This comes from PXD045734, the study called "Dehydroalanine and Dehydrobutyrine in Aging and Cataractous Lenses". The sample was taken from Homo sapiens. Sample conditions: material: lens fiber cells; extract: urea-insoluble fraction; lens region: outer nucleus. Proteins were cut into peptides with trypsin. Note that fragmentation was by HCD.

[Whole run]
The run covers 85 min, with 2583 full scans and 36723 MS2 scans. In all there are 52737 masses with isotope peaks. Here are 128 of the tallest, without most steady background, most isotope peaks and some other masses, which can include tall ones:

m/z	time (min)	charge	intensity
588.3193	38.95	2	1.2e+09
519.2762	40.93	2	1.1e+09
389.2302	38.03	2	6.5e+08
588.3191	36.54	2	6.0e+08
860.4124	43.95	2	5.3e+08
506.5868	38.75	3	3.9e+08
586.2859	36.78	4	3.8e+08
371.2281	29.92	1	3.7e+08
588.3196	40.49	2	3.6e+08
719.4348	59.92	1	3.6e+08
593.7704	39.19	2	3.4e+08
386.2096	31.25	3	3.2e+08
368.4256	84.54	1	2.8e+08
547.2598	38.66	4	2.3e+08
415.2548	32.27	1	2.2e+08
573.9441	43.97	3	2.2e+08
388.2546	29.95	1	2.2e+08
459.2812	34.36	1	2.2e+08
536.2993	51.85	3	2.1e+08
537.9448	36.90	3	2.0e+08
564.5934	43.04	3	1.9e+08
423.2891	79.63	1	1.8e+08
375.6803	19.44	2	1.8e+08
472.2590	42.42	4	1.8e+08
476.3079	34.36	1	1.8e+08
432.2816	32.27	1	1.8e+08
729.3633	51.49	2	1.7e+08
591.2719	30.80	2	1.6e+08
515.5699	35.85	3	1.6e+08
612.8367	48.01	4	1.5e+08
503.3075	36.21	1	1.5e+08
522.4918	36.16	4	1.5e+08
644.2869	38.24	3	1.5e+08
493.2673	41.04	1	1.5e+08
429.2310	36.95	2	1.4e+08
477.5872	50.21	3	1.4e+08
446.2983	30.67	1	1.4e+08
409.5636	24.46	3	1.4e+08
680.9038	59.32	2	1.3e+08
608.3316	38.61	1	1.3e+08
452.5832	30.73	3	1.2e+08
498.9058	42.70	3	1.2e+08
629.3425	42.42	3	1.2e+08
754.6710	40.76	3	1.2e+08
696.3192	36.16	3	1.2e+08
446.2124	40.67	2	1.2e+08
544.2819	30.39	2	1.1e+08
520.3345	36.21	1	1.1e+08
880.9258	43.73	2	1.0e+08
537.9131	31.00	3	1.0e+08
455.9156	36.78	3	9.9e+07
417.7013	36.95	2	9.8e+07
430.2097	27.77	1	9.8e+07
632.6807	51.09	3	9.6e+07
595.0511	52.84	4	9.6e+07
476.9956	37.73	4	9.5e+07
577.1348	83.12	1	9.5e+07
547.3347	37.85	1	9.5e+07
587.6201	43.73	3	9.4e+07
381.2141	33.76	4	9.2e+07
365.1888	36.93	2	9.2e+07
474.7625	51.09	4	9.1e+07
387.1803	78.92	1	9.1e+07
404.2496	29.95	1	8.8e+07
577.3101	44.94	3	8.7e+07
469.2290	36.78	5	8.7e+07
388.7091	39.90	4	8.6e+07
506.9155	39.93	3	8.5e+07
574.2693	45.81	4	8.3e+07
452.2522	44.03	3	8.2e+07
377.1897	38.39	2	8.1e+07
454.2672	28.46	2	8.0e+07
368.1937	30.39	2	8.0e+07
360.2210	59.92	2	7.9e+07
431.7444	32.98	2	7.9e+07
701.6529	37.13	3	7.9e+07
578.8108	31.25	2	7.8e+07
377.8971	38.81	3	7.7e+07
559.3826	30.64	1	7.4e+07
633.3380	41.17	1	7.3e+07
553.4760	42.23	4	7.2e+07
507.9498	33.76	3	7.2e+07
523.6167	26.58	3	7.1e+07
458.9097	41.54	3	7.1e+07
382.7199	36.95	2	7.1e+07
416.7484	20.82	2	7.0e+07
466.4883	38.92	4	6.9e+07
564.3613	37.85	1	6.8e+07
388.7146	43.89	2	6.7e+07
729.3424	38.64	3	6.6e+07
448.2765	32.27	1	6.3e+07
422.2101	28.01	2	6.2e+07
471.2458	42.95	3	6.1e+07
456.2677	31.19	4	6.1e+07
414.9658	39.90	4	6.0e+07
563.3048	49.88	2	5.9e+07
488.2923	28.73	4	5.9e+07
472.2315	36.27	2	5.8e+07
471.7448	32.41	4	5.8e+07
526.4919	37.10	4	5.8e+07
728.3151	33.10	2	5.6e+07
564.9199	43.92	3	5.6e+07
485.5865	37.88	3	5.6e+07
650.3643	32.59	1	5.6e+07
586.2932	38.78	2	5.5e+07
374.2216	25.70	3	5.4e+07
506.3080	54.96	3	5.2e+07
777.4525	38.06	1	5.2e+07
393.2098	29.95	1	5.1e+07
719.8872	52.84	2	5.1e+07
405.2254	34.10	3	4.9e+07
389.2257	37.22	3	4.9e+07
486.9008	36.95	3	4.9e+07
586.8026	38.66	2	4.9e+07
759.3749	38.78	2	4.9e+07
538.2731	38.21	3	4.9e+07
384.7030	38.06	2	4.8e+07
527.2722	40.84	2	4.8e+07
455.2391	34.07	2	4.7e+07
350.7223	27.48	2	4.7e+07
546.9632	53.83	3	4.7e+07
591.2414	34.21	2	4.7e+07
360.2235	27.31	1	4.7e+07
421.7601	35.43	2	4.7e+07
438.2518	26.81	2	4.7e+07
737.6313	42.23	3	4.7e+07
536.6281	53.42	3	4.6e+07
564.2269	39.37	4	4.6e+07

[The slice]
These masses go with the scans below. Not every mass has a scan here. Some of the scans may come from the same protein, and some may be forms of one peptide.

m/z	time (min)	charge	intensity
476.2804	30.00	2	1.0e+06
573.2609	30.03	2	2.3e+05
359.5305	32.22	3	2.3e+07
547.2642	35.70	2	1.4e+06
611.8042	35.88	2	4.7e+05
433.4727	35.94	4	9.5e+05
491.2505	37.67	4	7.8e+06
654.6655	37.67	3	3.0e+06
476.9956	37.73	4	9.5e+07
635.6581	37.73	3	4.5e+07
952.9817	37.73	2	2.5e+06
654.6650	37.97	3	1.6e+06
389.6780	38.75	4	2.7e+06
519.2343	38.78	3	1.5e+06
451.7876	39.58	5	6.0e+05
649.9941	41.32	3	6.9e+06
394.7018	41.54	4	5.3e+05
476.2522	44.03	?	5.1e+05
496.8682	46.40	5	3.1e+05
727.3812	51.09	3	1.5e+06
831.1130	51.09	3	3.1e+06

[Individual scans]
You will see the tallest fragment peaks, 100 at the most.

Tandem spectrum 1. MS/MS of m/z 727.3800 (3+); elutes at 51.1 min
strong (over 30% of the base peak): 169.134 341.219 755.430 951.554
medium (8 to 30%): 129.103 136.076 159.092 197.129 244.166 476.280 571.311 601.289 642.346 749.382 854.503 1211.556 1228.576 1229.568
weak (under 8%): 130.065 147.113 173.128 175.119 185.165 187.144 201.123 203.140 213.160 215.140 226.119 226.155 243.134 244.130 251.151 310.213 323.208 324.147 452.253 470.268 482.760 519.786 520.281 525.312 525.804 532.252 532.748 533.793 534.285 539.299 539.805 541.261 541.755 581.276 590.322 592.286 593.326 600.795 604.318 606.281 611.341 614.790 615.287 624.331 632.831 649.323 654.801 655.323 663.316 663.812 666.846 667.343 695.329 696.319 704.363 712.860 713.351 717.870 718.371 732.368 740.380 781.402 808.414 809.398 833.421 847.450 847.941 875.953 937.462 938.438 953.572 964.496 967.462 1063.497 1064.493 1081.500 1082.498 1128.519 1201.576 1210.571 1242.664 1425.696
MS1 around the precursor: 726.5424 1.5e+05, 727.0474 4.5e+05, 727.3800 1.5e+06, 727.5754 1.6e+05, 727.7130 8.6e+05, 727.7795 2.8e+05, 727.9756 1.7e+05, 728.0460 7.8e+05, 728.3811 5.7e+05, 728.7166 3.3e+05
Proposed sequence: DKQWHLEGSFPVLATEPPK with an M+1 precursor, 85%
Ion assignments: 341.219: y3, 755.430: y7, 951.554: y9, 169.134: PV-CO internal, 642.346: y6, 129.103: y1-H2O, 197.129: PV internal, 476.280: y9++, 244.166: y2, 854.503: y8, 159.092: Imm-W, 571.311: y5, 1228.576: b10, 1211.556: b10-NH3, 310.213: PVL internal, 615.287: b10++ iso1, 1082.498: b9 iso1, 323.208: y3-H2O, 147.113: y1, 695.329: b5, 532.748: b9-NH3++, 1064.493: b9-NH3, 1081.500: b9, 611.341: PVLATE internal, 1210.571: b10-H2O, 185.165: VL-CO internal, 251.151: HL internal, 215.140: LE-CO internal, 452.253: y4-H2O, 226.119: b2-H2O, 244.130: b2, 663.316: b11++, 324.147: WH internal, 470.268: y4, 532.252: b9-H2O++, 243.134: LE internal, 614.790: b10++, 213.160: VL internal, 1063.497: b9-H2O, 654.801: b11-NH3++, 541.261: b9++, 606.281: b10-NH3++, 712.860: b12++, 226.155: y2-H2O, 624.331: y6-H2O, 937.462: b7, 1242.664: y12, 808.414: b6, 593.326: y11++

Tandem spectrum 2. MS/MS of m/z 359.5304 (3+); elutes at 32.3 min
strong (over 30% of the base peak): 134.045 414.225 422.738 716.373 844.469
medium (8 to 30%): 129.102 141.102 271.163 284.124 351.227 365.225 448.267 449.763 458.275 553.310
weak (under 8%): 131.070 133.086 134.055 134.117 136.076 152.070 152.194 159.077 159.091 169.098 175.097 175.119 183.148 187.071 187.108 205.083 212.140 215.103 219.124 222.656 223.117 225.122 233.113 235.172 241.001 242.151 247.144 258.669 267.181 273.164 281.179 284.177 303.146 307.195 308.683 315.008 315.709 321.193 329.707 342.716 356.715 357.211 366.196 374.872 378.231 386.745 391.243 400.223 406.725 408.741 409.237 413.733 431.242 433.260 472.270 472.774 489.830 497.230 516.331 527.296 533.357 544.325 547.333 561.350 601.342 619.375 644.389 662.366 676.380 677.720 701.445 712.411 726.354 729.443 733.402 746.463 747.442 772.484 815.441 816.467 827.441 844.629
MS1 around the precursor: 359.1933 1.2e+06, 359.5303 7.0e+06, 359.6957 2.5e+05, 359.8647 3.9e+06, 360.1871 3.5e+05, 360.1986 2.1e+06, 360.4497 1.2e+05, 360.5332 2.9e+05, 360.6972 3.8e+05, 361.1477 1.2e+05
Proposed sequence: unknown

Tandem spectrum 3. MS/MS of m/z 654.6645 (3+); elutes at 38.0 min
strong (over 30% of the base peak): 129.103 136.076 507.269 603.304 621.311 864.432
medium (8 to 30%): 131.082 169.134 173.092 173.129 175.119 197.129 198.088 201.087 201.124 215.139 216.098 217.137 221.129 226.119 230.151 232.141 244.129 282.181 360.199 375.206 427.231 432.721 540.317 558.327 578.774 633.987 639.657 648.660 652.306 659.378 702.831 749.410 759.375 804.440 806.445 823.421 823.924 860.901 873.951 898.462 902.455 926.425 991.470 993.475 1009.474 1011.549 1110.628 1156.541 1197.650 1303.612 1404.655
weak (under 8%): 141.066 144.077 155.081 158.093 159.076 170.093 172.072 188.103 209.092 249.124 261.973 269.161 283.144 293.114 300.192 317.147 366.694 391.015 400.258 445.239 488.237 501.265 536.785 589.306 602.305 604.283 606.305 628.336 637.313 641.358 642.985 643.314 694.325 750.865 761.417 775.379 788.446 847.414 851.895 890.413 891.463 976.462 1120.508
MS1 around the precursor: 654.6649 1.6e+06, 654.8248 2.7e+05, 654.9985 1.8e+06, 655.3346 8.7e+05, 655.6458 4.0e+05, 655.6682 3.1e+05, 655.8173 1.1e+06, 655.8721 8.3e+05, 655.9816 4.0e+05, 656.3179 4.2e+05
Proposed sequence: [Carbamidomethyl]-TGTKITFYEDKNFQGR, 90%
Ion assignments: 621.311: y5, 136.076: Imm-Y, 507.269: y4, 864.432: y7, 175.119: y1, 749.410: y6, 993.475: y8, 216.098: b2, 759.375: y12++, 702.831: y11++, 197.129: IT-H2O internal, 131.082: a1, 1156.541: y9, 360.199: y3, 432.721: y7++, 648.660: p-H2O+++, 375.206: y6++, 806.445: b7, 232.141: y2, 230.151: TK internal, 902.455: y15++, 578.774: y9++, 1404.655: y11, 215.139: IT internal, 652.306: y10++, 244.129: DK internal, 1303.612: y10, 558.327: b5, 823.924: y13++ iso1, 221.129: TF-CO internal, 198.088: b2-H2O, 540.317: b5-H2O, 659.378: b6, 823.421: y13++, 427.231: b4-H2O, 873.951: y14++, 488.237: y8-H2O++, 604.283: y5-NH3, 159.076: b1, 317.147: b3, 366.694: y6-NH3++, 249.124: TF internal, 847.414: y7-NH3, 400.258: GTKI internal, 158.093: y1-NH3, 694.325: y11-NH3++, 750.865: y12-NH3++, 445.239: b4, 188.103: a2, 641.358: b6-H2O, 293.114: YE internal

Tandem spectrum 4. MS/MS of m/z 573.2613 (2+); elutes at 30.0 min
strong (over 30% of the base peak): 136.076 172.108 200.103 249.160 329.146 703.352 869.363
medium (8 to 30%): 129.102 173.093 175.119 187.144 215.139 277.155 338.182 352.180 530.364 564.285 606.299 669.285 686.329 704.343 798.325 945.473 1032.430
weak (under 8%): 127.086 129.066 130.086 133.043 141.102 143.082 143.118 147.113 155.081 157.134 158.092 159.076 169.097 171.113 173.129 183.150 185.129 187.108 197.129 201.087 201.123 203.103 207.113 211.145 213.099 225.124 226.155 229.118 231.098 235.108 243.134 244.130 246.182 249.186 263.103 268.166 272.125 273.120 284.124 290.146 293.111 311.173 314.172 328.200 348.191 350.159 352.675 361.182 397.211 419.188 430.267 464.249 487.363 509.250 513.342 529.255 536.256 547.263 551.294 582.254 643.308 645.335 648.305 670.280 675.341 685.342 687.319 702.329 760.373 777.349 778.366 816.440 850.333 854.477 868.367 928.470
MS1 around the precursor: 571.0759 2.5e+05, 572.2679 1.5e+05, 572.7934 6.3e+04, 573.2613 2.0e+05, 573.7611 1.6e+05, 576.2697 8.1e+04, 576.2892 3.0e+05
Proposed sequence: LYAESYERD, 99%
Ion assignments: 136.076: Imm-Y, 249.160: a2, 869.363: y7, 669.285: y5, 277.155: b2, 798.325: y6, 1032.430: y8, 290.146: y2, 582.254: y4, 419.188: y3, 348.191: b3, 273.120: y2-NH3

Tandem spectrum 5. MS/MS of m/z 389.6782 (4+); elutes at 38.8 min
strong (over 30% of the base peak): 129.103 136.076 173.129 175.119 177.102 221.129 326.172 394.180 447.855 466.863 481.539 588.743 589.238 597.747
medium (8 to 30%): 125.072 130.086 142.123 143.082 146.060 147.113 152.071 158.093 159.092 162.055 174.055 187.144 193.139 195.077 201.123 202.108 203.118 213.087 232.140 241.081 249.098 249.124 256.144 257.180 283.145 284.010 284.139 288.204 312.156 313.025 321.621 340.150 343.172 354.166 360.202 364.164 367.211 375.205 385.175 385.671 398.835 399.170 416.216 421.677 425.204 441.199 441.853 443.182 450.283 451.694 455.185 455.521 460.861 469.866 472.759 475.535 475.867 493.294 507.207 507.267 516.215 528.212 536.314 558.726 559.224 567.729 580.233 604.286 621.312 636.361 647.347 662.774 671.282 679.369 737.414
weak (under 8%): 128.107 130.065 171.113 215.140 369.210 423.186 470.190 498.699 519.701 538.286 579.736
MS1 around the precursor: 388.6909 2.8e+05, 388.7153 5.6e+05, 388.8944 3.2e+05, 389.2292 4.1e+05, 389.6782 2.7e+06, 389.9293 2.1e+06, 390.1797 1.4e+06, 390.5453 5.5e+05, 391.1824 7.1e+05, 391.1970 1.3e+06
Relative to scan 3, this peptide measures about 406.29 Da lighter. The peaks in common include scan 3's y1, y2, y3, y4, y5 and y6++.
Proposed sequence: ITFYEDKNFQGR plus a calcium ion in place of two protons (+37.947 Da), site not determined, 90%
Ion assignments: 597.747: y9++, 136.076: Imm-Y, 175.119: y1, 481.539: y11+++, 589.238: y9-NH3++, 447.855: y10+++, 588.743: y9-H2O++, 232.140: y2, 671.282: y10++, 516.215: y8++, 451.694: y7++, 507.207: y8-H2O++, 343.172: y3-NH3, 443.182: y7-NH3++, 604.286: y5-NH3, 187.144: a2, 360.202: y3, 507.267: y4, 158.093: y1-NH3, 621.312: y5, 385.175: p-H2O++++, 399.170: y9+++ iso1, 398.835: y9+++, 375.205: y6++, 662.774: b10++, 215.140: b2

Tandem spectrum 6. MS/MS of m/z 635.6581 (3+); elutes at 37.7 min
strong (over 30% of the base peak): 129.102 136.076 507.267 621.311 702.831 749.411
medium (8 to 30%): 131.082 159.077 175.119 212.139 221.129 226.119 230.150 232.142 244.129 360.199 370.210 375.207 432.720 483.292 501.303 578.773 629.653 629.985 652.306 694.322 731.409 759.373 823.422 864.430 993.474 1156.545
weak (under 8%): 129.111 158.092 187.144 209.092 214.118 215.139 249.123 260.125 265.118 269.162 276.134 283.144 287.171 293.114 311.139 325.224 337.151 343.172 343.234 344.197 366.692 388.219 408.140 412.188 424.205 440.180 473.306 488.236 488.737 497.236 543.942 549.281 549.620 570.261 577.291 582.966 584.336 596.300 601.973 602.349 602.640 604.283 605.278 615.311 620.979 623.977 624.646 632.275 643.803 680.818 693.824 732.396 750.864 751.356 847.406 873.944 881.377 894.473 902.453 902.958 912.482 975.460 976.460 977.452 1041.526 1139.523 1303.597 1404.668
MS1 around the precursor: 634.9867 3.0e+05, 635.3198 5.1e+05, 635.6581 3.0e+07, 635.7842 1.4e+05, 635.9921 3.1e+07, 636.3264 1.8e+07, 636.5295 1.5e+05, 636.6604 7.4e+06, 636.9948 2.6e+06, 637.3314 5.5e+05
Relative to scan 3, the neutral mass is about 57.02 Da lighter. The peaks in common include scan 3's y8, y10, y10++, y11++, y12++, y13++, y14++ and y15++. Moved by the same mass: that scan's b2 to 159.077, b3 to 260.125, b4 to 388.219, b5 to 501.303, b6 to 602.349.
Proposed sequence: TGTKITFYEDKNFQGR, 99%
Ion assignments: 621.311: y5, 136.076: Imm-Y, 507.267: y4, 702.831: y11++, 759.373: y12++, 993.474: y8, 864.430: y7, 1156.545: b10, 629.985: p-NH3+++, 159.077: b2, 230.150: TK internal, 501.303: b5, 432.720: y7++, 360.199: y3, 221.129: TF-CO internal, 232.142: y2, 629.653: p-H2O+++, 652.306: y10++, 212.139: TK-H2O internal, 483.292: b5-H2O, 823.422: y13++, 244.129: DK internal, 370.210: b4-H2O, 694.322: y11-NH3++, 131.082: a2, 175.119: y1, 731.409: b7-H2O, 388.219: b4, 249.123: TF internal, 912.482: b8, 750.864: y12-NH3++, 283.144: FY-CO internal, 604.283: y5-NH3, 602.349: b6, 1303.597: y10, 873.944: y14++, 488.737: y8-H2O++ iso1, 488.236: y8-H2O++, 976.460: y8-H2O iso1, 269.162: GTK-H2O internal, 601.973: y15+++, 975.460: y8-H2O, 366.692: y6-NH3++, 293.114: YE internal, 847.406: y7-NH3, 408.140: YED internal, 287.171: GTK internal, 584.336: b6-H2O, 1139.523: b10-NH3, 1041.526: b9, 902.958: y15++ iso1, 260.125: b3, 187.144: IT-CO internal, 732.396: b7-NH3, 215.139: IT internal, 325.224: TKI-H2O internal, 894.473: b8-H2O, 158.092: y1-NH3, 343.234: TKI internal, 412.188: TFY internal, 693.824: y11-H2O++, 265.118: YE-CO internal, 549.620: y13+++ iso1, 424.205: y7-NH3++, 902.453: y15++, 582.966: y14+++, 343.172: y3-NH3, 473.306: a5, 549.281: y13+++, 311.139: FY internal, 570.261: b10-NH3++, 440.180: FYE internal, 276.134: FQ internal

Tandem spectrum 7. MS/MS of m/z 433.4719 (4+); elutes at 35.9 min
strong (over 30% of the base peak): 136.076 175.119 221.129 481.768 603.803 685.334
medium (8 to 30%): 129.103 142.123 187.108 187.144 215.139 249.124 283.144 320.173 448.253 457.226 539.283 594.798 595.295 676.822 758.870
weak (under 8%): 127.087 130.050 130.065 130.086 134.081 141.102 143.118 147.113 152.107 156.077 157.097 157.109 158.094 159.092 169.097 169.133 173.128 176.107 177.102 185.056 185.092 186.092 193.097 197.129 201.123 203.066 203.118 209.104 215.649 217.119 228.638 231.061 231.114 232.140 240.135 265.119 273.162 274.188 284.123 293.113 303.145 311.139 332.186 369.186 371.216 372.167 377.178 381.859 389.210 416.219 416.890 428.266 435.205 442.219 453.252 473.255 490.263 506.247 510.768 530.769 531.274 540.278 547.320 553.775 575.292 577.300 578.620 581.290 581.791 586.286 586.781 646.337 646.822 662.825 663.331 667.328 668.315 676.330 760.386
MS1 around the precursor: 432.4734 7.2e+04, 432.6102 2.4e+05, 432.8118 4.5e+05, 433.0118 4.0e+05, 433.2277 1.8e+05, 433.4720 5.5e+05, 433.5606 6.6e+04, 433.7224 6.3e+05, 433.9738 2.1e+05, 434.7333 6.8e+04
Against scan 5, this peptide measures about 175.17 Da heavier. Recurring here: scan 5's b2 and y1. Shifted by that mass, divided by the ion's charge: that scan's y7++ to 539.283 (y8++ here), y8++ to 603.803 (y9++ here), y9++ to 685.334 (y10++ here), y9+++ to 457.226 (y10+++ here), y10++ to 758.870 (y11++ here).
Proposed sequence: ITFYEDK[Carbamidomethyl]NFQGRR, 70%
Ion assignments: 685.334: y10++, 221.129: TF-CO internal, 136.076: Imm-Y, 603.803: y9++, 481.768: y7++, 175.119: y1, 283.144: FY-CO internal, 539.283: y8++, 187.144: a2, 249.124: TF internal, 758.870: y11++, 676.822: y10-NH3++, 457.226: y10+++, 215.139: b2, 595.295: y9-NH3++, 594.798: y9-H2O++, 506.247: y11+++, 646.337: y5-NH3, 389.210: y6++, 158.094: y1-NH3, 231.114: TF-H2O internal, 473.255: y7-NH3++, 265.119: YE-CO internal, 760.386: y6-NH3, 197.129: b2-H2O, 676.330: y10-H2O++, 531.274: y8-NH3++ iso1, 530.769: y8-NH3++, 130.086: y3+++, 293.113: YE internal, 371.216: y3-NH3, 332.186: y5++, 575.292: K[Carbamidomethyl]NFQ internal, 311.139: FY internal, 157.109: y1-H2O

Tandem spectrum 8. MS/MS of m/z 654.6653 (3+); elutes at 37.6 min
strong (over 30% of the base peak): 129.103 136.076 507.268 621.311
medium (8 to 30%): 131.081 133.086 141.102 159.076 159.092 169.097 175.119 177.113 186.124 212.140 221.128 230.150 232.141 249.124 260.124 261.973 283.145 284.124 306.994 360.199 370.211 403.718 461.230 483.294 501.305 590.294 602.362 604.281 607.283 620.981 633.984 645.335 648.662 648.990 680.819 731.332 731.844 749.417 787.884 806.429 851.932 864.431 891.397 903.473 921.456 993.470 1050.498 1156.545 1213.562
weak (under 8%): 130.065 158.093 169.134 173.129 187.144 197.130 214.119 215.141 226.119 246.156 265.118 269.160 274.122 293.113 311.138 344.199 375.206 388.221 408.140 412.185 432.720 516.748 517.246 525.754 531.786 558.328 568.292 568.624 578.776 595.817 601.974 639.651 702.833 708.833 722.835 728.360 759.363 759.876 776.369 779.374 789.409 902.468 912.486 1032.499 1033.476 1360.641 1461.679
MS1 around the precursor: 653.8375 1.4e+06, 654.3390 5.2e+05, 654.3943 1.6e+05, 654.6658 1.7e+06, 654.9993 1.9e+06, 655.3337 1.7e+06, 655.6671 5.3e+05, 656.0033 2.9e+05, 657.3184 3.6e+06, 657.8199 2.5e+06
Proposed sequence: no confident match

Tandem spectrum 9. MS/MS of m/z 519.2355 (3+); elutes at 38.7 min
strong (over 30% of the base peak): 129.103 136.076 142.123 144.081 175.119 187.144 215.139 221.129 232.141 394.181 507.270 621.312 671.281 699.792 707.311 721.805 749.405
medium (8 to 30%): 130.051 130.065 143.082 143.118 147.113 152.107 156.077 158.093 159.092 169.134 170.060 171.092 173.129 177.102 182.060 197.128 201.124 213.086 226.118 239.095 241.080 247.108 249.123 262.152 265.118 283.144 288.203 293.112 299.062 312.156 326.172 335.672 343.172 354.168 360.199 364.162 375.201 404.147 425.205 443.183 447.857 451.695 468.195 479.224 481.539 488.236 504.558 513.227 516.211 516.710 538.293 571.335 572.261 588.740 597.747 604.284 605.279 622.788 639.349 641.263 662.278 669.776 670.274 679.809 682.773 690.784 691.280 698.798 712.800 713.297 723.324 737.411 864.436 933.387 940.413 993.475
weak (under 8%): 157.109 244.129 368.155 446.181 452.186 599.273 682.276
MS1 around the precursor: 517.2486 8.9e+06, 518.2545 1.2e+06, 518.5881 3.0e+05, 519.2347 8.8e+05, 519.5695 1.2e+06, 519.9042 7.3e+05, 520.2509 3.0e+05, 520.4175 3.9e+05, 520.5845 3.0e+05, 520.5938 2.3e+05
The same neutral mass as scan 5, in a different charge state and at about the same time. A modification may sit on another residue here, which would move the fragments between the two sites. Shared peaks include scan 5's y3, y4, y5, y8++, y9++, y10++, y10+++ and y11+++.
Proposed sequence: ITFYEDKNFQGR plus a calcium ion in place of two protons (+37.947 Da), site not determined, 90%
Ion assignments: 175.119: y1, 136.076: Imm-Y, 721.805: y11++, 671.281: y10++, 187.144: a2, 507.270: y4, 621.312: y5, 221.129: TF-CO internal, 749.405: y6, 215.139: b2, 232.141: y2, 360.199: y3, 713.297: y11-NH3++, 597.747: y9++, 712.800: y11-H2O++, 604.284: y5-NH3, 662.278: y10-H2O++, 197.128: b2-H2O, 481.539: y11+++, 158.093: y1-NH3, 468.195: b7++, 249.123: TF internal, 864.436: y7, 682.773: b11-NH3++, 513.227: p-H2O+++, 516.710: y8++ iso1, 516.211: y8++, 343.172: y3-NH3, 588.740: y9-H2O++, 447.857: y10+++, 157.109: y1-H2O, 244.129: DK internal

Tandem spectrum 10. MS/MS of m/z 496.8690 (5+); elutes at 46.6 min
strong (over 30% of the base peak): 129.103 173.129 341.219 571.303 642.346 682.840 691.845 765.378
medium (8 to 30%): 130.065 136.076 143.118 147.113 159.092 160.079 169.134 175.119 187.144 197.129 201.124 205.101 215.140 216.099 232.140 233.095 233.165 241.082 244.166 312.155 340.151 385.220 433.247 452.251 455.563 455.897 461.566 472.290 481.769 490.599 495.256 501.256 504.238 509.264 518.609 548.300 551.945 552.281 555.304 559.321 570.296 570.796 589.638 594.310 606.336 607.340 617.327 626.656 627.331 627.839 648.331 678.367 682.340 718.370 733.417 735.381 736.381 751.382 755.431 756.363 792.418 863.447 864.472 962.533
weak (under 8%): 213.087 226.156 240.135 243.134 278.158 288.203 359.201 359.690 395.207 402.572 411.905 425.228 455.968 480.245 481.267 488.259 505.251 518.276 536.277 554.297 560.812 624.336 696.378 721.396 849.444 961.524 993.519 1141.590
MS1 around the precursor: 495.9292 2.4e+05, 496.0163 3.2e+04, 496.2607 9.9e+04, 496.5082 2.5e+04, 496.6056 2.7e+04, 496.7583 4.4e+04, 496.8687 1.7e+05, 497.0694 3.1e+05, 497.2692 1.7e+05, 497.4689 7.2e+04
Proposed sequence: LRDKQW[Dioxidation]HLEGSFPVLATEPPK, 80%
Ion assignments: 341.219: y3, 691.845: b11++, 765.378: b12++, 682.840: b11-H2O++, 129.103: y1-H2O, 642.346: y6, 755.431: y7, 244.166: y2, 863.447: b14++, 385.220: b3, 648.331: b10++, 159.092: Imm-W, 461.566: b11+++, 452.251: y4-H2O, 147.113: y1, 226.156: y2-H2O

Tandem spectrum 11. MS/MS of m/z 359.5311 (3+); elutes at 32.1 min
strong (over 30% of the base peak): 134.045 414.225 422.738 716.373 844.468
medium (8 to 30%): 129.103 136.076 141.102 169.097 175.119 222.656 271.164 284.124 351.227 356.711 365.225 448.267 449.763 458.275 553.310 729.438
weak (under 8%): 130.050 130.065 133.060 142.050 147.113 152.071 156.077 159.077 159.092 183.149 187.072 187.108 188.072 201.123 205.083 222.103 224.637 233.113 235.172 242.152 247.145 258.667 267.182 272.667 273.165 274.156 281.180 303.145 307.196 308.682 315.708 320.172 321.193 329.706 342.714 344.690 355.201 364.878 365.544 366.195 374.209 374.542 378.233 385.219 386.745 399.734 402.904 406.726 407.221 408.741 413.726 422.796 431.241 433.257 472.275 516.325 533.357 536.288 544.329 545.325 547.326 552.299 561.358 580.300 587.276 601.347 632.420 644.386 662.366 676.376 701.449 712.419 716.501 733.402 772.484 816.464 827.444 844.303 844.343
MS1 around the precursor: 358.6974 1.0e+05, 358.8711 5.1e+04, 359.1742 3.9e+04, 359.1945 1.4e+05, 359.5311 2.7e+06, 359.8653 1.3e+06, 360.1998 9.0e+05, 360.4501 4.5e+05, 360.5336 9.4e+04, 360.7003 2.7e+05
Proposed sequence: unknown

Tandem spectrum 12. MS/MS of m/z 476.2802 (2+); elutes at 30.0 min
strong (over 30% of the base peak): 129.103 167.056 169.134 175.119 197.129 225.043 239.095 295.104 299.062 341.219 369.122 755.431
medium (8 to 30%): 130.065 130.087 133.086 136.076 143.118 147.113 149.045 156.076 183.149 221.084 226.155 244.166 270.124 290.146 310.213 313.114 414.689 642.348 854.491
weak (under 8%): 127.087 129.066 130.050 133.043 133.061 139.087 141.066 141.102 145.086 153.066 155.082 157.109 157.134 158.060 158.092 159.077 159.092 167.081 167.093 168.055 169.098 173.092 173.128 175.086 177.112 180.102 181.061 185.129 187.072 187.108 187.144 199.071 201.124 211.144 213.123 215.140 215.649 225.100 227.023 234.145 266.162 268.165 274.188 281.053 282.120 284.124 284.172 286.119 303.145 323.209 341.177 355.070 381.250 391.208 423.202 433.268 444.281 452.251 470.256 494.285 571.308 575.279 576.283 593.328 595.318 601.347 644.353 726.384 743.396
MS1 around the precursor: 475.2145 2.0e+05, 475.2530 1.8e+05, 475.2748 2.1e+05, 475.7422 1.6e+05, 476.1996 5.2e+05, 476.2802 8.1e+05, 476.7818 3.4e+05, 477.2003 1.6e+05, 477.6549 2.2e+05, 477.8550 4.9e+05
Proposed sequence: PVLATEPPK, 99%
Ion assignments: 169.134: a2, 341.219: y3, 197.129: b2, 129.103: y1-H2O, 755.431: y7, 642.348: y6, 244.166: y2, 147.113: y1, 854.491: y8, 130.087: y1-NH3, 310.213: b3, 226.155: y2-H2O, 571.308: y5, 323.209: y3-H2O, 452.251: y4-H2O, 593.328: b6-H2O, 381.250: b4

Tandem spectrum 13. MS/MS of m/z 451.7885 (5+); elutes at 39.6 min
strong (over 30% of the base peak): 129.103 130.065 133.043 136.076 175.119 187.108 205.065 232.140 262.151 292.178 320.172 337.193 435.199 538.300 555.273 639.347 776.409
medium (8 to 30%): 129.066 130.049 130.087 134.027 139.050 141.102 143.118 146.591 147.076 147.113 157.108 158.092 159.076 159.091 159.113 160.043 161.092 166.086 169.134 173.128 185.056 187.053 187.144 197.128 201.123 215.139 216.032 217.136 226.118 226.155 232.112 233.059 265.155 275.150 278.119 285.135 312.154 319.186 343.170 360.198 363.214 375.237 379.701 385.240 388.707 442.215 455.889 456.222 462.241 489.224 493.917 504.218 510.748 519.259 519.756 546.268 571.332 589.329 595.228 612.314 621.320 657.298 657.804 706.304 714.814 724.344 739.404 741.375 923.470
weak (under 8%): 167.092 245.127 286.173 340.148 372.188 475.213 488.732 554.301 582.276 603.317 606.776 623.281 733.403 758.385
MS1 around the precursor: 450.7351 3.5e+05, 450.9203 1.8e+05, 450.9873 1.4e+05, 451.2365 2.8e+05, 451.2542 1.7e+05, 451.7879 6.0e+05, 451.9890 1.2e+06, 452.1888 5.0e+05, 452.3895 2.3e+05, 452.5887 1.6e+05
Proposed sequence: RYDC[Carbamidomethyl]DC[Carbamidomethyl]DC[Carbamidomethyl]ADFHTYLSR with an M+1 precursor, 90%
Ion assignments: 136.076: Imm-Y, 435.199: b3, 639.347: y5, 175.119: y1, 320.172: b2, 555.273: y9++, 538.300: y4, 292.178: a2, 133.043: Imm-C(cam), 262.151: y2, 776.409: y6, 379.701: y6-H2O++, 462.241: y7++, 388.707: y6++, 519.756: y8++, 375.237: y3, 158.092: y1-NH3, 546.268: y9-H2O++, 157.108: y1-H2O, 923.470: y7, 510.748: y8-H2O++, 595.228: b4, 245.127: y2-NH3

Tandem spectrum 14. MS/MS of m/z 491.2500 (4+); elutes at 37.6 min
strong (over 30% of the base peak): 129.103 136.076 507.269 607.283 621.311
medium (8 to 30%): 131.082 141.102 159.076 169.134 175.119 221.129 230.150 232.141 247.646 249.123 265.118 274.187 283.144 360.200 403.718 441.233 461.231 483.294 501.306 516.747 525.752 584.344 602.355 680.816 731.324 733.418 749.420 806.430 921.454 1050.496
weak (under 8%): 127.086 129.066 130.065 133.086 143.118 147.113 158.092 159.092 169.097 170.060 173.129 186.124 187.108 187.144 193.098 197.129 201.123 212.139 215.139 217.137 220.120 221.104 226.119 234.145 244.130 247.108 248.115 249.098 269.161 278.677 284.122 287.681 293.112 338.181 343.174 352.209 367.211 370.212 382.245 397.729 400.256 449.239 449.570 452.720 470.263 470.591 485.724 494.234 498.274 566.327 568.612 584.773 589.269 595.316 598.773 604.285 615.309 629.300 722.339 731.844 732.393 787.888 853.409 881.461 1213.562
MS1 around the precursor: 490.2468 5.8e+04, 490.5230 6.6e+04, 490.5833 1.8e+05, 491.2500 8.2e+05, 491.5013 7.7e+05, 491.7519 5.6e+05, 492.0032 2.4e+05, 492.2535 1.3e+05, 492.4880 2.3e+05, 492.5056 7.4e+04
Same neutral mass as scan 3, at another charge and at about the same time. A modification may sit on another residue here, which would move the fragments between the two sites. Recurring here: scan 3's y1, y2, y3, y4 and y5.
Proposed sequence: TGTKITFYEDK[Carbamidomethyl]NFQGR, 75%
Ion assignments: 136.076: Imm-Y, 621.311: y5, 607.283: y9++, 507.269: y4, 516.747: y8-H2O++, 175.119: y1, 232.141: y2, 360.200: y3, 461.231: y7++, 403.718: y6++, 525.752: y8++, 921.454: y7, 602.355: b6, 221.129: TF-CO internal, 680.816: y10++, 159.076: b2, 1050.496: y8, 806.430: y6, 584.344: b6-H2O, 265.118: YE-CO internal, 749.420: b7, 483.294: b5-H2O, 249.123: TF internal, 230.150: TK internal, 501.306: b5, 131.082: a2, 370.212: b4-H2O, 215.139: IT internal, 187.144: IT-CO internal, 787.888: y12++, 1213.562: y9, 598.773: y9-NH3++, 212.139: TK-H2O internal, 158.092: y1-NH3, 197.129: IT-H2O internal, 293.112: YE internal, 722.339: y11-H2O++, 400.256: GTKI internal, 452.720: y7-NH3++, 343.174: y3-NH3, 604.285: y5-NH3, 732.393: b7-NH3

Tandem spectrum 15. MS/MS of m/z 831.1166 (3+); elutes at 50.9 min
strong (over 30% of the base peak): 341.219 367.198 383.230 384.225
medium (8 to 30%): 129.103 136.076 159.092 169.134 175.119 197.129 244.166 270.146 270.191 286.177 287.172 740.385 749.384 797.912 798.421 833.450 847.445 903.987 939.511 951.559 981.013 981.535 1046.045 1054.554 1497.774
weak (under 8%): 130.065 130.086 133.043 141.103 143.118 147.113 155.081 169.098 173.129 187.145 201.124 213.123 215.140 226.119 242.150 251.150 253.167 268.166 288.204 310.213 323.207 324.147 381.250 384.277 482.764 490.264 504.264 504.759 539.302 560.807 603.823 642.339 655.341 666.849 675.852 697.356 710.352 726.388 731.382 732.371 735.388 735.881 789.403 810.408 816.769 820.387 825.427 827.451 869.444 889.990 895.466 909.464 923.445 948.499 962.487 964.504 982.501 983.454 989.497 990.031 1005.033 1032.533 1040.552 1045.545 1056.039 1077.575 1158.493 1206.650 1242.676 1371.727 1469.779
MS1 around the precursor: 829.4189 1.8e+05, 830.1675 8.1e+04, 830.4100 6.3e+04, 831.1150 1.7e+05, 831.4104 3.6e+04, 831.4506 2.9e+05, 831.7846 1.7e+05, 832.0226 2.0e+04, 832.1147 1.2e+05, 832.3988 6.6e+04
Proposed sequence: no reliable match

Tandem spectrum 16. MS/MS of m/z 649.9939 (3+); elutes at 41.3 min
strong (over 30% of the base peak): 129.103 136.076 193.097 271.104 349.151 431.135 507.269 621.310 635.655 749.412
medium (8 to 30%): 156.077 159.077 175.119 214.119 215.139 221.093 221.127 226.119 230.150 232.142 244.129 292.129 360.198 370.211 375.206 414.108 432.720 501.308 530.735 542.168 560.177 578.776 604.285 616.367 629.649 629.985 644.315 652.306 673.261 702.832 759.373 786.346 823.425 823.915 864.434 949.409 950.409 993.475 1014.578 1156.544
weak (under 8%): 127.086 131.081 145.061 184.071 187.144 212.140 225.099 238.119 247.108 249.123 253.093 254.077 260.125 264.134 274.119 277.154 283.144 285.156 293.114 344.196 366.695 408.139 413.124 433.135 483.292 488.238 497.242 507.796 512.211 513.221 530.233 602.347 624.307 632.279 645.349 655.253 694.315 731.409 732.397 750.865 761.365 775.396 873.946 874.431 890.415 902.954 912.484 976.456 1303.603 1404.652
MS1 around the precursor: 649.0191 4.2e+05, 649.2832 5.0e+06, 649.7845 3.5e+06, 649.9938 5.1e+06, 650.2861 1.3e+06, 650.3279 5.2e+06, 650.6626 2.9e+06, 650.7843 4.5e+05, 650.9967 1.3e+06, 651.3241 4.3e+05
Relative to scan 3, the neutral mass is about 14.01 Da lighter. Shared peaks include scan 3's y9++, y10, y10++, y11, y11++, y12++, y13++ and y14++. Moved by the same mass: scan 3's b1 to 145.061.
Proposed sequence: [Carbamyl]-TGTKITFYEDKNFQGR, 80%; or TGTK[Carbamyl]ITFYEDKNFQGR, 5%
Positional isomers that this scan does not fully resolve.
Ion assignments, taking the likeliest candidate: 136.076: Imm-Y, 621.310: y5, 507.269: y4, 749.412: y6, 864.434: y7, 702.832: y11++, 759.373: y12++, 360.198: y3, 993.475: y8, 232.142: y2, 375.206: y6++, 1156.544: y9, 652.306: y10++, 578.776: y9++, 823.425: y13++, 432.720: y7++, 175.119: y1, 159.077: GT internal, 221.127: TF-CO internal, 230.150: TK internal, 244.129: DK internal, 644.315: p-NH3+++, 604.285: y5-NH3, 215.139: IT internal, 145.061: b1, 212.140: TK-H2O internal, 694.315: y11-NH3++, 1303.603: y10, 249.123: TF internal, 488.238: y8-H2O++, 873.946: y14++, 775.396: b7-NH3, 293.114: YE internal, 1404.652: y11, 187.144: IT-CO internal, 497.242: y8++, 750.865: y12-NH3++, 976.456: y8-NH3, 184.071: b2-H2O, 131.081: GT-CO internal, 366.695: y6-NH3++, 408.139: YED internal

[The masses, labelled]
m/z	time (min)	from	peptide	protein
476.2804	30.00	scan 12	PVLATEPPK	CRYBB1
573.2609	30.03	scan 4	LYAESYERD	PGM5
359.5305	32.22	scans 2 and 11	unassigned	-
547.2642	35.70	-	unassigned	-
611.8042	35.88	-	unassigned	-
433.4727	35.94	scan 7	ITFYEDK[Carbamidomethyl]NFQGRR (uncertain)	CRYGS, if the peptide is right
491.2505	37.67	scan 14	TGTKITFYEDK[Carbamidomethyl]NFQGR (uncertain)	CRYGS, if the peptide is right
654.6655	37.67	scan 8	unassigned	-
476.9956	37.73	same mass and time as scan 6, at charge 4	TGTKITFYEDKNFQGR	CRYGS
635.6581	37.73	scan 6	TGTKITFYEDKNFQGR	CRYGS
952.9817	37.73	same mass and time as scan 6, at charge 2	TGTKITFYEDKNFQGR	CRYGS
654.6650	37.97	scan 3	[Carbamidomethyl]-TGTKITFYEDKNFQGR	CRYGS
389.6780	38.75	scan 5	ITFYEDKNFQGR and a calcium ion in place of two protons (+37.947 Da), position not fixed by the fragments	CRYGS
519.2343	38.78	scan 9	ITFYEDKNFQGR with a calcium ion in place of two protons (+37.947 Da) (unlocalised)	CRYGS
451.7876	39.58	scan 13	RYDC[Carbamidomethyl]DC[Carbamidomethyl]DC[Carbamidomethyl]ADFHTYLSR with an M+1 precursor	CRYGS
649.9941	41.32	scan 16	[Carbamyl]-TGTKITFYEDKNFQGR (site uncertain)	CRYGS
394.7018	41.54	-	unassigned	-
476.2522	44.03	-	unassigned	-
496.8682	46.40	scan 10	LRDKQW[Dioxidation]HLEGSFPVLATEPPK (uncertain)	CRYBB1, if the peptide is right
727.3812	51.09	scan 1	DKQWHLEGSFPVLATEPPK with an M+1 precursor	CRYBB1
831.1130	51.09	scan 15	unassigned	-

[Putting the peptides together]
- Scans 1 and 12: 2 peptides of Beta-crystallin B1 (CRYBB1, P53674). These scans cover residues 234-252 of its 252 residues. Scan 10 may belong here too.
- Scans 3, 5, 6, 9, 13 and 16: 3 peptides of Gamma-crystallin S (CRYGS, P22914). These scans cover residues 4-36 of its 178 residues. Scans 7 and 14 may belong here too.